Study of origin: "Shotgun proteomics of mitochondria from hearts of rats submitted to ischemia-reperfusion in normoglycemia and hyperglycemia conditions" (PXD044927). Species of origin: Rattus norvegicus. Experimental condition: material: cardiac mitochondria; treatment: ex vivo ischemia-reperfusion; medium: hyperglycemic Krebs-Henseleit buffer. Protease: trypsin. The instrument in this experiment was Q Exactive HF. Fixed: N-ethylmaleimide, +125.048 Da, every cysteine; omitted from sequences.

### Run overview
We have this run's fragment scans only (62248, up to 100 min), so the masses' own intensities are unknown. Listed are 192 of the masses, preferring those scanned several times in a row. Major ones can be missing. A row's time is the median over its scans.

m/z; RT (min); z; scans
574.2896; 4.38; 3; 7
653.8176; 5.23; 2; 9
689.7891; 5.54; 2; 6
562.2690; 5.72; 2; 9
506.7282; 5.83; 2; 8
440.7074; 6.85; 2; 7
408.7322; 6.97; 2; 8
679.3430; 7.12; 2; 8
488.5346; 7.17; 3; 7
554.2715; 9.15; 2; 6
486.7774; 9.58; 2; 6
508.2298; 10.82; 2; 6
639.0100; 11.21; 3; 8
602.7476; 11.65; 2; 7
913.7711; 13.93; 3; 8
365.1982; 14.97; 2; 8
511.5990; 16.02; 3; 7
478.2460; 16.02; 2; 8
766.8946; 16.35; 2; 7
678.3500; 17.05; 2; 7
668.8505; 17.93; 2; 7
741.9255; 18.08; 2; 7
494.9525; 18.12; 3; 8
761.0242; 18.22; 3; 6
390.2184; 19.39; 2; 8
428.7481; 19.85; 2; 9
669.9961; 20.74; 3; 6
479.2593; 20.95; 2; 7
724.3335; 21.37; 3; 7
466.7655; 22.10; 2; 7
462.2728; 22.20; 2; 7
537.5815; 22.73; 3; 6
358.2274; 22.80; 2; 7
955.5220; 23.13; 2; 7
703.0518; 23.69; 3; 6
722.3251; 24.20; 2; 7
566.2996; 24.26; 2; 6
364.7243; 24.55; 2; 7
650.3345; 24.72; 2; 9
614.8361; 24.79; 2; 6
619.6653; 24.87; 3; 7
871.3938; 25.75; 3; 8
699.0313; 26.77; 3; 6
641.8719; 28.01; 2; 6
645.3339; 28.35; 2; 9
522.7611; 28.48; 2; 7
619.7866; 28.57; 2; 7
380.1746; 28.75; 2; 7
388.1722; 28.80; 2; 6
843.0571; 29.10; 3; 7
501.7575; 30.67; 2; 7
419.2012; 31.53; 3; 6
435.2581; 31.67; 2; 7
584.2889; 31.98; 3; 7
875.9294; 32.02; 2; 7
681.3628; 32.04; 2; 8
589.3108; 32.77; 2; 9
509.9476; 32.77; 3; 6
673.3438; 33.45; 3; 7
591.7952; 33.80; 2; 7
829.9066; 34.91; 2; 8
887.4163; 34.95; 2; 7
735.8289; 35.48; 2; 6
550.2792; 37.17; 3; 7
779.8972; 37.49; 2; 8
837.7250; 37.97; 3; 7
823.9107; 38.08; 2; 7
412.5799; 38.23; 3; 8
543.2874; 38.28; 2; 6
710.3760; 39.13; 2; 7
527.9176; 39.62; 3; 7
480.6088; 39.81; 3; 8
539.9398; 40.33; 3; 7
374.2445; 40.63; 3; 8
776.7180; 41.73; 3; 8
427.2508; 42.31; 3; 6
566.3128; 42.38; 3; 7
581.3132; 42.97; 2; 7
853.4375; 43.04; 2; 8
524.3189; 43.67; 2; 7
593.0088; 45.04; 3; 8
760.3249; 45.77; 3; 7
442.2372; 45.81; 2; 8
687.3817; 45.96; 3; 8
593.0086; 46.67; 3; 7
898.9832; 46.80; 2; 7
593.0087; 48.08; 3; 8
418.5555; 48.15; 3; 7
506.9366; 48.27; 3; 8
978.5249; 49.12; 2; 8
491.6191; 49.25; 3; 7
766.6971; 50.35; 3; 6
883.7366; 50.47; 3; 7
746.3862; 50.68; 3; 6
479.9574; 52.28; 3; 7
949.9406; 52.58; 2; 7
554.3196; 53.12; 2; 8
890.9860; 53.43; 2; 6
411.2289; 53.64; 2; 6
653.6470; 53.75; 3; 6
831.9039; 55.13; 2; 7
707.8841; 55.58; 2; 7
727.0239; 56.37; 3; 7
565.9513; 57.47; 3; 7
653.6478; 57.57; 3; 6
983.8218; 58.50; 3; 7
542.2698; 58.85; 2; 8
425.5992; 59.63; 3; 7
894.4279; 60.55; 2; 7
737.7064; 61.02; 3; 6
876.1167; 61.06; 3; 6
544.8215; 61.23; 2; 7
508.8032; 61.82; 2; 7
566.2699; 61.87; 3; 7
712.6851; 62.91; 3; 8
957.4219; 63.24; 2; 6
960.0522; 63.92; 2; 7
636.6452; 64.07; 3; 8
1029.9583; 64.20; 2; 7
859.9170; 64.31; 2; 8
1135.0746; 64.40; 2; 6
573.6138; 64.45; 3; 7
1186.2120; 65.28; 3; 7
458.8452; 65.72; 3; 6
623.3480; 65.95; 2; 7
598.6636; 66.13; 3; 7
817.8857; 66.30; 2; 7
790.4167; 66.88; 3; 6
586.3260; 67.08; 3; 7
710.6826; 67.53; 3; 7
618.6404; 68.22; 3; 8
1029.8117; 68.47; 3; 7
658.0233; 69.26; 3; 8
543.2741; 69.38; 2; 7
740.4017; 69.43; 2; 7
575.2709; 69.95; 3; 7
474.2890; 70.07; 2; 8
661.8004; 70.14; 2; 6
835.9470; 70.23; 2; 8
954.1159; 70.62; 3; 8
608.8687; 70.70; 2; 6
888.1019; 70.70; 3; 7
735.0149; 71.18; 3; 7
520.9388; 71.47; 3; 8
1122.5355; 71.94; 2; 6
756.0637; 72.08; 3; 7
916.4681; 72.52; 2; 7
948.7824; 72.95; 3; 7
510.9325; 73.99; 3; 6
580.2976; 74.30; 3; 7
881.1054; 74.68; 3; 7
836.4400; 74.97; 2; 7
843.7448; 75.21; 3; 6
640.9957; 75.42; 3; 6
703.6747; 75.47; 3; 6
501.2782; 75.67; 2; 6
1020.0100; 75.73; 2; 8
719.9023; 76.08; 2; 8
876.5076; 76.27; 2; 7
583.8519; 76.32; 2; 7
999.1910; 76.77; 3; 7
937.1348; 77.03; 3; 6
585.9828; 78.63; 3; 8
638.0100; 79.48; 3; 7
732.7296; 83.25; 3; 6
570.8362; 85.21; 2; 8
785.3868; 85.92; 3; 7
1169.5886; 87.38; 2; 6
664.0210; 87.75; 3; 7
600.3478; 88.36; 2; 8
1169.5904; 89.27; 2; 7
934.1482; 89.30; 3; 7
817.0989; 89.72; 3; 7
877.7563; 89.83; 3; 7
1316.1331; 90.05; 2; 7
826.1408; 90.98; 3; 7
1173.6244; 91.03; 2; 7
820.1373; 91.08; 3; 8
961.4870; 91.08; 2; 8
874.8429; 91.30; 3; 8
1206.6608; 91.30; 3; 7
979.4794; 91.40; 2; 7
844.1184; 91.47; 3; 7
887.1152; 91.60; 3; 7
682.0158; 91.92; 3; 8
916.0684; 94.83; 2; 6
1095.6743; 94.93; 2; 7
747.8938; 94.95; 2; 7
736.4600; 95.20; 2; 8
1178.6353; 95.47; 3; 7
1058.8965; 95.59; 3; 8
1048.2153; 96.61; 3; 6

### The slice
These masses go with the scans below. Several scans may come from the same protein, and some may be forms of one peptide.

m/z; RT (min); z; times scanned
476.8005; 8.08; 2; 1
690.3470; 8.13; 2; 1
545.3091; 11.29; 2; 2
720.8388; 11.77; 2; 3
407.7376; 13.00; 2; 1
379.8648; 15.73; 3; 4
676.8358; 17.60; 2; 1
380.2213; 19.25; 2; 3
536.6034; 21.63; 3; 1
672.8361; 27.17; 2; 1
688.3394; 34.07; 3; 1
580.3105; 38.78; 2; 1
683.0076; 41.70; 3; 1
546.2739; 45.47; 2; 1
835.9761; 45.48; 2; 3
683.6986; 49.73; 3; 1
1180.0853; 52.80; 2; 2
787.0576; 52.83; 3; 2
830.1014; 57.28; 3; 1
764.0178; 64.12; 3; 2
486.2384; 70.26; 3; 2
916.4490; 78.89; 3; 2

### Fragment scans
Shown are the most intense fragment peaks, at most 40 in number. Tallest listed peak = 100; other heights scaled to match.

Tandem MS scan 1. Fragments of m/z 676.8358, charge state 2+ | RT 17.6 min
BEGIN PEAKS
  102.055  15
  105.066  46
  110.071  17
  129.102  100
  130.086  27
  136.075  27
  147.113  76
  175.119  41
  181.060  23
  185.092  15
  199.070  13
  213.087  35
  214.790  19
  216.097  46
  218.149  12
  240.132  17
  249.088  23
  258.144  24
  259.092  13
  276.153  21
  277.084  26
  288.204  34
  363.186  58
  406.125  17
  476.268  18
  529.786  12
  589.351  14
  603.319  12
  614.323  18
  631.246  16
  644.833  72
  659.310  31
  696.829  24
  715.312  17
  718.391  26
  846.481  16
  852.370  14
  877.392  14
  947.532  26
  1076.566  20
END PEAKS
Putative IDs: {"M[Oxidation]EETKELISEK": 0.99}
From: Protein FAM210A (Fam210a, Q5XIJ4)
Marked peaks: 102.055 imm. E, 129.102 y1-H2O, 130.086 y1-NH3, 147.113 y1, 213.087 b2-CH4SO, 249.088 a2, 258.144 y2-H2O, 276.153 y2, 277.084 b2, 363.186 y3, 406.125 b3, 476.268 y4, 529.786 y9-H2O 2+, 589.351 y5, 603.319 y10 2+, 644.833 precursor-CH4SO 2+, 718.391 y6, 846.481 y7, 877.392 b7, 947.532 y8, 1076.566 y9

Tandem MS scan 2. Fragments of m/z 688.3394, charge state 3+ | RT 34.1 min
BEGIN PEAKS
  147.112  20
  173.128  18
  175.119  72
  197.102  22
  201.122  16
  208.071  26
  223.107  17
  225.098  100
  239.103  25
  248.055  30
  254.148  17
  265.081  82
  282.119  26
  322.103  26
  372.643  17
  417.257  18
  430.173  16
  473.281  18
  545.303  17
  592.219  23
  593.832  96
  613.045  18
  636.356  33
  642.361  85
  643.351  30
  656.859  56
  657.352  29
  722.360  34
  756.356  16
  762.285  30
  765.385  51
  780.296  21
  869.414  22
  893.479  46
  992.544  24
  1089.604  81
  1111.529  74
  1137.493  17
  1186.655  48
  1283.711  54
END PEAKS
Putative IDs: {"SHGYM[Oxidation]STPPPVKEYLQGR": 0.99}
From: Protein FAM210A (Fam210a, Q5XIJ4)
Marked peaks: 175.119 y1, 197.102 a2, 225.098 b2, 282.119 b3, 430.173 b8-H2O 2+, 473.281 y4, 545.303 y9 2+, 592.219 b5, 593.832 y10 2+, 642.361 y11 2+, 762.285 b7-H2O, 765.385 y6, 780.296 b7, 893.479 y7, 992.544 y8, 1089.604 y9, 1186.655 y10, 1283.711 y11

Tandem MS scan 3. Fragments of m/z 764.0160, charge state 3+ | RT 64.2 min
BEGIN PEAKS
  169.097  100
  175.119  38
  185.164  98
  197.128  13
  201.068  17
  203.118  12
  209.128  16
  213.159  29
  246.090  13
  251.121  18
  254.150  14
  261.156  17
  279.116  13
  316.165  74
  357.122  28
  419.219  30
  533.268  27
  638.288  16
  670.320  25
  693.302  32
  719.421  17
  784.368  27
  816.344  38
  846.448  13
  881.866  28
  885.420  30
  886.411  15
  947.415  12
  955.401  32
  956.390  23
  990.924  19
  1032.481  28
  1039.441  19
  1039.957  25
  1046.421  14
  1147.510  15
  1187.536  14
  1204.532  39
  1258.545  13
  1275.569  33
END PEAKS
Putative IDs: {"VIPAFMCQAGDFTNHNGTGGK": 0.99}
From: Peptidyl-prolyl cis-trans isomerase F, mitochondrial (Ppif, P29117)
Marked peaks: 169.097 internal PA, 185.164 a2, 213.159 b2, 251.121 internal FM-CO, 261.156 y3, 279.116 internal FM, 316.165 internal PAF, 357.122 internal CQ, 419.219 y5, 533.268 y6, 638.288 y13 2+, 670.320 y7, 693.302 y19 3+, 784.368 y8, 816.344 y15 2+, 881.866 y16 2+, 885.420 y9, 955.401 y17 2+, 990.924 y18 2+, 1032.481 y10, 1039.441 y19 2+, 1147.510 y11, 1204.532 y12, 1258.545 b11, 1275.569 y13

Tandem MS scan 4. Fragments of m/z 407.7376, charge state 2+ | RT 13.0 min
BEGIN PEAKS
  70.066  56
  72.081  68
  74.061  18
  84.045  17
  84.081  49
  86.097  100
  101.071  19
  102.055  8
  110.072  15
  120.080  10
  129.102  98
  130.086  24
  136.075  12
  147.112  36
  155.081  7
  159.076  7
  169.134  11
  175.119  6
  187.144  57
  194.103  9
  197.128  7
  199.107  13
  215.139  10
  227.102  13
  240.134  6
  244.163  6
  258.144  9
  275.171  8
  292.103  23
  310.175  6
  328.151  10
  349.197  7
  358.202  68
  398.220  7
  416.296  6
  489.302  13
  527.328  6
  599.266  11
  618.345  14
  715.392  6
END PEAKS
Putative IDs: {"VPETIQK": 0.99}
From: GTP:AMP phosphotransferase AK3, mitochondrial (Ak3, A0A8I6G902)
Marked peaks: 70.066 imm. P, 72.081 imm. V, 74.061 imm. T, 84.045 imm. E-H2O, 84.081 imm. K-NH3, 86.097 imm. L/I, 101.071 imm. Q, 102.055 imm. E, 129.102 y1-H2O, 130.086 y1-NH3, 147.112 y1, 169.134 a2, 187.144 internal TI-CO, 197.128 b2, 199.107 internal PE-CO, 215.139 internal TI, 227.102 internal PE, 258.144 y2-NH3, 275.171 y2, 328.151 internal PET, 349.197 y6-H2O 2+, 358.202 y6 2+, 489.302 y4, 618.345 y5, 715.392 y6

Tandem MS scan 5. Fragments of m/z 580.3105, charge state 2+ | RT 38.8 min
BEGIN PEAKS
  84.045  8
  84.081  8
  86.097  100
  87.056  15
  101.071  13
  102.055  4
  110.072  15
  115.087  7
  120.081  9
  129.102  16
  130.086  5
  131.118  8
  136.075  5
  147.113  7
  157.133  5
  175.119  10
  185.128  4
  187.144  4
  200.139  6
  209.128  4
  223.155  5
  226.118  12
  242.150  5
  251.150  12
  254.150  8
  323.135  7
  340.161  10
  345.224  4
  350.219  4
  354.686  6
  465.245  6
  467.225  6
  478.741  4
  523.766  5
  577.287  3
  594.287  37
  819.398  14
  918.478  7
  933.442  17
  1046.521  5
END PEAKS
Putative IDs: no peptide assigned

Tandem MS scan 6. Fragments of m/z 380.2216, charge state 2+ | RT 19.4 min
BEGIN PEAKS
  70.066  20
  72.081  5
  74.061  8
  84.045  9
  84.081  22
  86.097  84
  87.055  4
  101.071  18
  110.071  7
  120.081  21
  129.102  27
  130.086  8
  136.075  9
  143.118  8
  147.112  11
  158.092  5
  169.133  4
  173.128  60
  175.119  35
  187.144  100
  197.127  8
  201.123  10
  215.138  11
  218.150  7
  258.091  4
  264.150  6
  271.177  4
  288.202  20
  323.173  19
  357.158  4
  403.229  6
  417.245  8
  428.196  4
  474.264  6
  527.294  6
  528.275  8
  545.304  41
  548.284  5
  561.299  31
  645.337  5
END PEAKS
Putative IDs: {"TLALADR": 0.35, "anything else": 0.65}
From: Keratin 73 (Krt73, A0A0G2JXH6) (or a close relative), a common contaminant, if the peptide is right
Marked peaks: 74.061 a1, 86.097 imm. L/I, 158.092 y1-NH3, 175.119 y1, 187.144 a2, 197.127 b2-H2O, 215.138 b2, 264.150 y5-H2O 2+, 474.264 y4, 527.294 y5-H2O, 528.275 y5-NH3, 545.304 y5

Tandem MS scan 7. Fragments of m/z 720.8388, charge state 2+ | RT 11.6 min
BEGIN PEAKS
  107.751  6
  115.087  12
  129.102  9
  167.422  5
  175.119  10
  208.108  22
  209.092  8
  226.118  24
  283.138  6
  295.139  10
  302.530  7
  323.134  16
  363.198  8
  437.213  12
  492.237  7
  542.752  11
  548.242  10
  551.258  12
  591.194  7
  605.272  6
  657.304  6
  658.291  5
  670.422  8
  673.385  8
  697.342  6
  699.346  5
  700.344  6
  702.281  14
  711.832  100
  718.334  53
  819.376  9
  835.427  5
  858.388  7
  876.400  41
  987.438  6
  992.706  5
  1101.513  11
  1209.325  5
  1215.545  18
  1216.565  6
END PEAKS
Putative IDs: {"QPGGPQGTPEETSR": 0.99}
From: Transmembrane protein 143 (Tmem143, D3ZSD8)
Marked peaks: 175.119 y1, 208.108 b2-H2O, 209.092 b2-NH3, 226.118 b2, 283.138 b3, 323.134 b4-NH3, 363.198 y3, 437.213 b5, 492.237 y4, 542.752 y10-NH3 2+, 548.242 b6-NH3, 551.258 y10 2+, 605.272 b7-NH3, 711.832 precursor-H2O 2+, 718.334 y6, 819.376 y7, 858.388 y8-H2O, 876.400 y8, 987.438 y9-NH3, 1101.513 y10, 1215.545 y12

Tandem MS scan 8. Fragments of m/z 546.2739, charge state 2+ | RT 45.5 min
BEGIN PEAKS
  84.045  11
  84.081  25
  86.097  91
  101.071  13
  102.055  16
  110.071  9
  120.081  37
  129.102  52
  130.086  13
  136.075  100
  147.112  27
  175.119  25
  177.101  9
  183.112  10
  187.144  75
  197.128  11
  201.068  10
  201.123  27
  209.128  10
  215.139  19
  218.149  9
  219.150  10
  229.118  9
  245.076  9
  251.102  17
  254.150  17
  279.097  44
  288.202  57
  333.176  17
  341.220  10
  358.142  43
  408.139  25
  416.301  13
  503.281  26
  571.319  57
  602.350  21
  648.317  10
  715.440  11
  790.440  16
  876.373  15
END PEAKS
Putative IDs: {"YDEIPADLR": 0.99}
From: Elongation factor G, mitochondrial (Gfm1, Q07803)
Marked peaks: 84.045 imm. E-H2O, 86.097 imm. L/I, 102.055 imm. E, 136.075 imm. Y, 175.119 y1, 201.123 internal DL-CO, 229.118 internal DL, 245.076 internal DE, 251.102 a2, 279.097 b2, 288.202 y2, 408.139 b3, 571.319 y5

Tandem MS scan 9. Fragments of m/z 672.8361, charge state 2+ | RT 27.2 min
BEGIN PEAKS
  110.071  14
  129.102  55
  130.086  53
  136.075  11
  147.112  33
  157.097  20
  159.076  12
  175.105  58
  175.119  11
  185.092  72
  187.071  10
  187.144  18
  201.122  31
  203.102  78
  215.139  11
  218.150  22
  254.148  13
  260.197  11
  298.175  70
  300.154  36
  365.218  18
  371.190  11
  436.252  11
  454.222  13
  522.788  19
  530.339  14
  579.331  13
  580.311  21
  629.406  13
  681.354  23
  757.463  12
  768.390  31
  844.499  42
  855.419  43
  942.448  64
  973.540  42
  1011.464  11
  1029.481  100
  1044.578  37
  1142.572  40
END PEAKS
Putative IDs: {"TTLSSSSTGSAFAK": 0.99}
From: Mitochondrial antiviral-signaling protein (Mavs, Q66HG9)
Marked peaks: 129.102 y1-H2O, 130.086 y1-NH3, 147.112 y1, 159.076 internal TG, 175.105 a2, 185.092 b2-H2O, 187.144 internal TL-CO, 201.122 y2-NH3, 203.102 b2, 215.139 internal TL, 218.150 y2, 298.175 b3-H2O, 365.218 y3, 436.252 y4, 580.311 y6, 681.354 y7, 768.390 y8, 855.419 y9, 942.448 y10, 1011.464 y11-H2O, 1029.481 y11, 1142.572 y12
Likely co-fragmented peptide: ADIAESQVNKLR, charge 2, m/z 672.37; its peaks: 175.119 y1, 187.071 b2, 300.154 b3, 371.190 b4, 530.339 y4, 629.406 y5, 757.463 y6, 844.499 y7, 973.540 y8, 1044.578 y9

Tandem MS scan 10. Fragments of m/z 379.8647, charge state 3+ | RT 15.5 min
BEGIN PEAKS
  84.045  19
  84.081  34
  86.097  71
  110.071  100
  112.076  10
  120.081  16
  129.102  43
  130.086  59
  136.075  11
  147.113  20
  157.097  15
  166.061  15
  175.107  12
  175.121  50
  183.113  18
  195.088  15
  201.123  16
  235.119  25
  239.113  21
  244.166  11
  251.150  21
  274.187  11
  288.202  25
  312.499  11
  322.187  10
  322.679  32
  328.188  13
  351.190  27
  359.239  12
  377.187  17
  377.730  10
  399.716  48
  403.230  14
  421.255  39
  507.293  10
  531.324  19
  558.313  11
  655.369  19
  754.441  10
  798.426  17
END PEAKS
Putative IDs: unknown

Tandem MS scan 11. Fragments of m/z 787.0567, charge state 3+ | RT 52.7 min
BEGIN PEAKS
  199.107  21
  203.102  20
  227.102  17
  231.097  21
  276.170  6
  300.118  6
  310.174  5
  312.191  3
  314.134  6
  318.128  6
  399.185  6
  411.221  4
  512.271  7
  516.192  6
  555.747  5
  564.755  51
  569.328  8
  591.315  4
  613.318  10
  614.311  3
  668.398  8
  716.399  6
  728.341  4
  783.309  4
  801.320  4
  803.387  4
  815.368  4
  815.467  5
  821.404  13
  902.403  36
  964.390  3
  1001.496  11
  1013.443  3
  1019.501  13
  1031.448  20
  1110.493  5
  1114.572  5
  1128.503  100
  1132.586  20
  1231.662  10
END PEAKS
Putative IDs: {"TESVFKEPTLVPESSDTTTYK": 0.99}
From: NADH dehydrogenase [ubiquinone] flavoprotein 3, mitochondrial (Ndufv3, Q6PCU8)
Marked peaks: 199.107 internal PT, 203.102 a2, 227.102 internal EP, 231.097 b2, 276.170 internal FK, 300.118 b3-H2O, 310.174 y2, 312.191 internal PTL, 314.134 internal PES, 318.128 b3, 399.185 b4-H2O, 411.221 y3, 512.271 y4, 516.192 internal PESSD, 555.747 y10-H2O 2+, 564.755 y10 2+, 613.318 y5, 728.341 y6, 803.387 b7-H2O, 815.368 y7, 821.404 b7, 902.403 y8, 1001.496 b9-H2O, 1013.443 y9-H2O, 1019.501 b9, 1031.448 y9, 1110.493 y10-H2O, 1114.572 b10-H2O, 1128.503 y10, 1132.586 b10, 1231.662 b11

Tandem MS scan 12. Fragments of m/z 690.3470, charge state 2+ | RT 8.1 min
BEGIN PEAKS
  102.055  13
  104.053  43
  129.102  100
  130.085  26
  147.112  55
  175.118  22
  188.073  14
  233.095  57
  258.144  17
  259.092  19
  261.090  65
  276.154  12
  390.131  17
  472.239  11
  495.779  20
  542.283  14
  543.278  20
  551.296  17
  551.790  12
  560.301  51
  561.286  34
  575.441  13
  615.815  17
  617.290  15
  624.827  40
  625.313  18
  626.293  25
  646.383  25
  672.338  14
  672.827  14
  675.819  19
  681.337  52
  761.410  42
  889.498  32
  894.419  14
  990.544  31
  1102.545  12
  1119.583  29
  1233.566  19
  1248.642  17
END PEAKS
Putative IDs: {"MEETKDRLTEK": 0.99}
From: Protein FAM210A (Fam210a, Q5XIJ4)
Marked peaks: 102.055 imm. E, 104.053 imm. M, 129.102 y1-H2O, 130.085 y1-NH3, 147.112 y1, 233.095 a2, 258.144 y2-H2O, 259.092 internal EE, 261.090 b2, 276.154 y2, 390.131 b3, 495.779 y8 2+, 551.296 y9-H2O 2+, 551.790 y9-NH3 2+, 560.301 y9 2+, 615.815 y10-H2O 2+, 617.290 b10 2+, 624.827 y10 2+, 646.383 y5, 681.337 precursor-H2O 2+, 761.410 y6, 889.498 y7, 990.544 y8, 1119.583 y9, 1233.566 b10, 1248.642 y10

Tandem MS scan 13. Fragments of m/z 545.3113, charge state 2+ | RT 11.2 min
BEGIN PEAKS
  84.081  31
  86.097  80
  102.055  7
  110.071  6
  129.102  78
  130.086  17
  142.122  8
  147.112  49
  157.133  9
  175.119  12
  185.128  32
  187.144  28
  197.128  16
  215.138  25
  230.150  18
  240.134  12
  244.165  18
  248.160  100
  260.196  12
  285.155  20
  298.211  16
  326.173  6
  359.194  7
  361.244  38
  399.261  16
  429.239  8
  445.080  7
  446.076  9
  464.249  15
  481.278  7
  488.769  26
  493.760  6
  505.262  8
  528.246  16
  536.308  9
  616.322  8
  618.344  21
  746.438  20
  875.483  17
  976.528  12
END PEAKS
Putative IDs: {"LTEKLQETK": 0.99}
From: Protein FAM210A (Fam210a, Q5XIJ4)
Marked peaks: 84.081 imm. K-NH3, 86.097 imm. L/I, 102.055 imm. E, 129.102 y1-H2O, 130.086 y1-NH3, 147.112 y1, 187.144 a2, 197.128 b2-H2O, 215.138 b2, 230.150 y2-H2O, 248.160 y2, 326.173 b3-H2O, 359.194 y3-H2O, 429.239 y7-H2O 2+, 488.769 y8 2+, 505.262 y4, 536.308 precursor-H2O 2+, 618.344 y5, 746.438 y6, 875.483 y7, 976.528 y8

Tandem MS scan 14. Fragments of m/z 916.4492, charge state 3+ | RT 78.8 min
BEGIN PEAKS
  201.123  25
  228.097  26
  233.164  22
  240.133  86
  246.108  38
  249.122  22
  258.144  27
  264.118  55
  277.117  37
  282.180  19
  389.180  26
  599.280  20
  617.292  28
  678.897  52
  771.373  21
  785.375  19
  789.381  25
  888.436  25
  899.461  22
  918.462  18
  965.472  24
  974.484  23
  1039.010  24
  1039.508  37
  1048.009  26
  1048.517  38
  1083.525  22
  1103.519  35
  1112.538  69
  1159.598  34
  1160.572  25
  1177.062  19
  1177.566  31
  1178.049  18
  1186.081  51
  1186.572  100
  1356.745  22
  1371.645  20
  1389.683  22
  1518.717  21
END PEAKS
Putative IDs: no confident match

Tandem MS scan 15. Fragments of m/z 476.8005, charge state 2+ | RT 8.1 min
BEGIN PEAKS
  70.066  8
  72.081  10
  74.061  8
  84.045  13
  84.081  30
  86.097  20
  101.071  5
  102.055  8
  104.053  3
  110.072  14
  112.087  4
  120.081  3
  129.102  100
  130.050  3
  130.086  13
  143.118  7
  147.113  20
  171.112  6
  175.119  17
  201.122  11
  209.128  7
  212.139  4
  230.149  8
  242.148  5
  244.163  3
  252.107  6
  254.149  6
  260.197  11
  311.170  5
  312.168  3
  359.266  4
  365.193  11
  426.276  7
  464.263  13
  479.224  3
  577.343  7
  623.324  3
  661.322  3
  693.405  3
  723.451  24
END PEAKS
Putative IDs: {"TKGGHLVLK": 0.99}
From: Transmembrane protein 143 (Tmem143, D3ZSD8)
Marked peaks: 72.081 imm. V, 74.061 a1, 84.081 imm. K-NH3, 86.097 imm. L/I, 110.072 imm. H, 129.102 y1-H2O, 130.086 y1-NH3, 147.113 y1, 212.139 b2-H2O, 230.149 b2, 252.107 internal GGH, 260.197 y2, 359.266 y3, 365.193 internal GGHL, 426.276 y8 2+, 693.405 b7, 723.451 y7

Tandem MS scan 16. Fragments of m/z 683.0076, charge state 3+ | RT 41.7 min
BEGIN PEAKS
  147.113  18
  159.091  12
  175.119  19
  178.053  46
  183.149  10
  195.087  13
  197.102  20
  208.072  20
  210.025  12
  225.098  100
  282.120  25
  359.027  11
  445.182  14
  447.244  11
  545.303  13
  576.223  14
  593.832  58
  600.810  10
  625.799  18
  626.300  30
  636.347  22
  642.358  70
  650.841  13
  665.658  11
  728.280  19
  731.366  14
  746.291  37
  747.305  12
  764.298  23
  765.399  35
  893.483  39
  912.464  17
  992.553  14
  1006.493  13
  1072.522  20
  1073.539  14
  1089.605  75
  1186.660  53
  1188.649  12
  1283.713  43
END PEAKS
Relative to scan 2, this peptide measures about 16.00 Da lighter. The peaks in common include that scan's y7, y8, y9, y9 2+, y10, y10 2+, y11 and y11 2+. Shifted by that mass: that scan's b5 to 576.223, b7 to 764.298.
Putative IDs: {"SHGYMSTPPPVKEYLQGR": 0.99}
From: Protein FAM210A (Fam210a, Q5XIJ4)
Marked peaks: 175.119 y1, 195.087 internal HG, 197.102 a2, 225.098 b2, 282.120 b3, 445.182 b4, 447.244 y7 2+, 545.303 y9 2+, 576.223 b5, 593.832 y10 2+, 636.347 y5, 642.358 y11 2+, 746.291 b7-H2O, 764.298 b7, 893.483 y7, 992.553 y8, 1089.605 y9, 1186.660 y10, 1283.713 y11

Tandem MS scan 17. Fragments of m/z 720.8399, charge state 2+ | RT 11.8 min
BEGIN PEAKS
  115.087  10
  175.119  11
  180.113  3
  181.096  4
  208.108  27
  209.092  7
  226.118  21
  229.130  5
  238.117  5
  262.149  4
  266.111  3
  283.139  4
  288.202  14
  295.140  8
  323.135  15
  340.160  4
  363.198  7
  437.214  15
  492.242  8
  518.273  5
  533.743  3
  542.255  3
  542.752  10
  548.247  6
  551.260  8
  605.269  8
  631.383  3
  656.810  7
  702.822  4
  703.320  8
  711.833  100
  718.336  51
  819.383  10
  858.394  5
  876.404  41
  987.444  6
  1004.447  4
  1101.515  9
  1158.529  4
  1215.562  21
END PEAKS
The same precursor as scan 7 and at about the same time. Shared peaks include scan 7's y3, y4, y6, y7, y8, y10, y10 2+ and y12.
Putative IDs: {"QPGGPQGTPEETSR": 0.99}
From: Transmembrane protein 143 (Tmem143, D3ZSD8)
Marked peaks: 175.119 y1, 208.108 b2-H2O, 209.092 b2-NH3, 226.118 b2, 262.149 y2, 266.111 b3-NH3, 283.139 b3, 323.135 b4-NH3, 340.160 b4, 363.198 y3, 437.214 b5, 492.242 y4, 542.255 y10-H2O 2+, 542.752 y10-NH3 2+, 548.247 b6-NH3, 551.260 y10 2+, 605.269 b7-NH3, 656.810 y13 2+, 711.833 precursor-H2O 2+, 718.336 y6, 819.383 y7, 858.394 y8-H2O, 876.404 y8, 987.444 y9-NH3, 1101.515 y10, 1158.529 y11, 1215.562 y12

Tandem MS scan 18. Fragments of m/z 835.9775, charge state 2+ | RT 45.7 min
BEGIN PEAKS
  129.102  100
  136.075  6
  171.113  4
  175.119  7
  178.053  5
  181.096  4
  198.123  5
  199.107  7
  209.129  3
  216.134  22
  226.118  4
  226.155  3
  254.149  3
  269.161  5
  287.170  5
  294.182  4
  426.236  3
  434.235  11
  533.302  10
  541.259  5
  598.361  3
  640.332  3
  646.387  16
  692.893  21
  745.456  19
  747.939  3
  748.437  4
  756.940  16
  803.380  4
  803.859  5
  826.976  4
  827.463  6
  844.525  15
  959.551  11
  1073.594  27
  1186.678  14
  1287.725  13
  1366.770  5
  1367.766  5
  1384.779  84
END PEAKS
Putative IDs: unknown

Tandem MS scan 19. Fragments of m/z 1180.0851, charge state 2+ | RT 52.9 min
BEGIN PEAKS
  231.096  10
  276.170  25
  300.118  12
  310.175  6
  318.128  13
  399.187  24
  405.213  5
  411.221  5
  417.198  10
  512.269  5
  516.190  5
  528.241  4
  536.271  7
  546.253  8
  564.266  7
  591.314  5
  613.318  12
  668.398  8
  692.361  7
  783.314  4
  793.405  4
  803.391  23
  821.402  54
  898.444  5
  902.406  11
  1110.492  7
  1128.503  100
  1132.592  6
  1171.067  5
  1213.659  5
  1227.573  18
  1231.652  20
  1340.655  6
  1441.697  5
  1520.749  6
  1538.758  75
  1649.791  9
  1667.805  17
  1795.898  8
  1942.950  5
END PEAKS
Same neutral mass as scan 11, in a different charge state and at about the same time. Shared peaks include scan 11's b10, b11, y2, y3, y4, y5, y8 and y10.
Putative IDs: {"TESVFKEPTLVPESSDTTTYK": 0.99}
From: NADH dehydrogenase [ubiquinone] flavoprotein 3, mitochondrial (Ndufv3, Q6PCU8)
Marked peaks: 231.096 b2, 276.170 internal FK, 300.118 b3-H2O, 310.175 y2, 318.128 b3, 399.187 b4-H2O, 405.213 internal FKE, 411.221 y3, 417.198 b4, 512.269 y4, 516.190 internal PESSD, 536.271 a5, 546.253 b5-H2O, 564.266 b5, 613.318 y5, 692.361 b6, 793.405 a7, 803.391 b7-H2O, 821.402 b7, 898.444 y16 2+, 902.406 y8, 1110.492 y10-H2O, 1128.503 y10, 1132.592 b10, 1171.067 precursor-H2O 2+, 1213.659 b11-H2O, 1227.573 y11, 1231.652 b11, 1340.655 y12, 1441.697 y13, 1520.749 y14-H2O, 1538.758 y14, 1649.791 y15-H2O, 1667.805 y15, 1795.898 y16, 1942.950 y17

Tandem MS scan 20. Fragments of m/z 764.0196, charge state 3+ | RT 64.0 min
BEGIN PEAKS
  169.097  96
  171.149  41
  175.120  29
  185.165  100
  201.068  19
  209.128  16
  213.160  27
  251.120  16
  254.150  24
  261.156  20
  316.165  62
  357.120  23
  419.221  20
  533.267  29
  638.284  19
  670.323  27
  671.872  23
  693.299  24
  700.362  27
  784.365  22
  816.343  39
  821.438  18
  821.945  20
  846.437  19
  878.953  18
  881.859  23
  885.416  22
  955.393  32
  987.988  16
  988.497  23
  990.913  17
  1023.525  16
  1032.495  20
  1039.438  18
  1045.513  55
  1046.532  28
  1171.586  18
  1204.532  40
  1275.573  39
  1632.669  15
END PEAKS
The same precursor as scan 3 and at about the same time. Shared peaks include scan 3's y12, y13, y13 2+, y15 2+, y16 2+, y17 2+, y18 2+ and y19 2+.
Putative IDs: {"VIPAFMCQAGDFTNHNGTGGK": 0.99}
From: Peptidyl-prolyl cis-trans isomerase F, mitochondrial (Ppif, P29117)
Marked peaks: 169.097 internal PA, 185.165 a2, 213.160 b2, 261.156 y3, 316.165 internal PAF, 357.120 internal CQ, 419.221 y5, 533.267 y6, 638.284 y13 2+, 670.323 y7, 693.299 y14-H2O 2+, 784.365 y8, 816.343 y15 2+, 881.859 y16 2+, 885.416 y9, 955.393 y17 2+, 990.913 y18 2+, 1032.495 y10, 1039.438 y19 2+, 1204.532 y12, 1275.573 y13

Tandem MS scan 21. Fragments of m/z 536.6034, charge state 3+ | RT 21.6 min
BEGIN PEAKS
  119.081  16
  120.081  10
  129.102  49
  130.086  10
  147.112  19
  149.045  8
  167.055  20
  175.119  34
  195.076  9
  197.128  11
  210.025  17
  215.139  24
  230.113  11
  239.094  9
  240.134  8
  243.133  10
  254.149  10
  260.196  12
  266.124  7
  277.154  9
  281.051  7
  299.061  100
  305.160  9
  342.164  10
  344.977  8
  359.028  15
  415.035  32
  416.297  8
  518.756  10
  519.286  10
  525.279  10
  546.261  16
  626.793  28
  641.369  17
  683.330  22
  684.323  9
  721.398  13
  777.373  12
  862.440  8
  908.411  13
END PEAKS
Putative IDs: {"ELISEKMEETKDR": 0.99}
From: Protein FAM210A (Fam210a, Q5XIJ4)
Marked peaks: 175.119 y1, 215.139 a2, 243.133 b2, 518.756 y8 2+, 519.286 y4, 626.793 y10 2+, 683.330 y11 2+, 777.373 y6, 908.411 y7

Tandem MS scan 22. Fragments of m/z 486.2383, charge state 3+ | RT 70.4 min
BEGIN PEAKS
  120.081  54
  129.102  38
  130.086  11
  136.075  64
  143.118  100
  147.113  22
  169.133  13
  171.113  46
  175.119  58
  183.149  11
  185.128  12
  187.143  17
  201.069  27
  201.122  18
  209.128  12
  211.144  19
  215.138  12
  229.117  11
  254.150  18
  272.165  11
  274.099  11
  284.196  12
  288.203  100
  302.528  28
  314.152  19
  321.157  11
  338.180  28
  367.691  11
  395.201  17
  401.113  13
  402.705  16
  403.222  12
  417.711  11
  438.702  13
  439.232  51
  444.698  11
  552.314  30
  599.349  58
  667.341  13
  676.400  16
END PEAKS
Putative IDs: unassigned

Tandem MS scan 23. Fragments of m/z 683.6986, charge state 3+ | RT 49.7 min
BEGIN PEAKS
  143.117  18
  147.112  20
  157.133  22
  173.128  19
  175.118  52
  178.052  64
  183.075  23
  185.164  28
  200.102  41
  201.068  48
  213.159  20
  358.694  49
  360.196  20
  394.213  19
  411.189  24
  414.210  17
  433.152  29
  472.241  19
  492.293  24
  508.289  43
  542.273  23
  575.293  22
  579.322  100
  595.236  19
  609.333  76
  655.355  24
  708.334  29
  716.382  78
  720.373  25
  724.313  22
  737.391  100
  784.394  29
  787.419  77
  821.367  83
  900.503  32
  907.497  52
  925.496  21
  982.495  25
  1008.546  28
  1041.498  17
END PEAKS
Putative IDs: {"AQEEHIKEALLAHSFLGR": 0.99}
From: Transmembrane protein 143 (Tmem143, D3ZSD8)
Marked peaks: 175.118 y1, 183.075 b2-NH3, 200.102 b2, 358.694 y6 2+, 394.213 y7 2+, 492.293 y4, 508.289 internal EHIK, 575.293 b10 2+, 579.322 y5, 708.334 b6, 716.382 y6, 787.419 y7, 900.503 y8, 925.496 y16 2+

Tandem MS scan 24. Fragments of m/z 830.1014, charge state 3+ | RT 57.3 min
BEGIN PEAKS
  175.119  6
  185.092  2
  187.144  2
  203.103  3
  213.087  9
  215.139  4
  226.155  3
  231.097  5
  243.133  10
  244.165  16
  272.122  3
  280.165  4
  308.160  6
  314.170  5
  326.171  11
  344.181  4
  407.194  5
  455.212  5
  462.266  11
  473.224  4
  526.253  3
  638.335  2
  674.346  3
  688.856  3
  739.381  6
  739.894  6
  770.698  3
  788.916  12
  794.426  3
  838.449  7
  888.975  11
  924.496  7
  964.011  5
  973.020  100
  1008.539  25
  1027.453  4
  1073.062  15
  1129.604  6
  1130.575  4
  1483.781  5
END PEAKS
Putative IDs: {"ETLEAPATVVTTGSSLTRPDISSR": 0.99}
From: Mitochondrial antiviral-signaling protein (Mavs, Q66HG9)
Marked peaks: 175.119 y1, 187.144 internal TL-CO, 203.103 a2, 213.087 b2-H2O, 215.139 internal TL, 231.097 b2, 243.133 internal LE, 314.170 internal LEA, 326.171 b3-H2O, 344.181 b3, 455.212 b4-H2O, 462.266 y4, 473.224 b4, 526.253 b5-H2O, 638.335 y12 2+, 674.346 y6, 688.856 y13 2+, 739.381 y14 2+, 788.916 y15 2+, 838.449 y16 2+, 888.975 y17 2+, 924.496 y18 2+, 964.011 y19-H2O 2+, 973.020 y19 2+, 1008.539 y20 2+, 1073.062 y21 2+, 1129.604 y22 2+

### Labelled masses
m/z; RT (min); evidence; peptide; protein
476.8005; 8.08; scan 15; TKGGHLVLK; Tmem143
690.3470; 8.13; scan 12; MEETKDRLTEK; Fam210a
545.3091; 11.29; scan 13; LTEKLQETK; Fam210a
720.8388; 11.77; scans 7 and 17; QPGGPQGTPEETSR; Tmem143
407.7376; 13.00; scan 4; VPETIQK; Ak3
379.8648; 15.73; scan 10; unknown; -
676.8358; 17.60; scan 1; M[Oxidation]EETKELISEK; Fam210a
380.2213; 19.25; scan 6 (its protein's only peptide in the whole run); TLALADR (only a guess); Krt73 (or a close relative), a contaminant, if the peptide is right (rests on one peptide)
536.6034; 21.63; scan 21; ELISEKMEETKDR; Fam210a
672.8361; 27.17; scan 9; TTLSSSSTGSAFAK; Mavs
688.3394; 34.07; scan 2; SHGYM[Oxidation]STPPPVKEYLQGR; Fam210a
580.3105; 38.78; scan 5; unknown; -
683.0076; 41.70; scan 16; SHGYMSTPPPVKEYLQGR; Fam210a
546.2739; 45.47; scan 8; YDEIPADLR; Gfm1
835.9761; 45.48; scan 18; unknown; -
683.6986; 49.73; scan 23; AQEEHIKEALLAHSFLGR; Tmem143
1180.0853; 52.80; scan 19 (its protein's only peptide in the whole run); TESVFKEPTLVPESSDTTTYK; Ndufv3 (rests on one peptide)
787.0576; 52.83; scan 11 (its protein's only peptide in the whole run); TESVFKEPTLVPESSDTTTYK; Ndufv3 (rests on one peptide)
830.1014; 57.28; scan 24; ETLEAPATVVTTGSSLTRPDISSR; Mavs
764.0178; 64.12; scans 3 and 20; VIPAFMCQAGDFTNHNGTGGK; Ppif
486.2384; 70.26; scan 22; unknown; -
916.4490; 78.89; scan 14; unknown; -

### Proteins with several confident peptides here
- Scans 1, 2, 12, 13, 16 and 21: 5 peptides of Protein FAM210A (Fam210a, Q5XIJ4). These scans cover residues 219-263 of its 273 residues.
- Scans 7, 15, 17 and 23: 3 peptides of Transmembrane protein 143 (Tmem143, D3ZSD8). These scans cover residues 241-249 and 358-389 of its 458 residues.
- Scans 9 and 24: 2 peptides of Mitochondrial antiviral-signaling protein (Mavs, Q66HG9). These scans cover residues 250-263 and 366-389 of its 507 residues.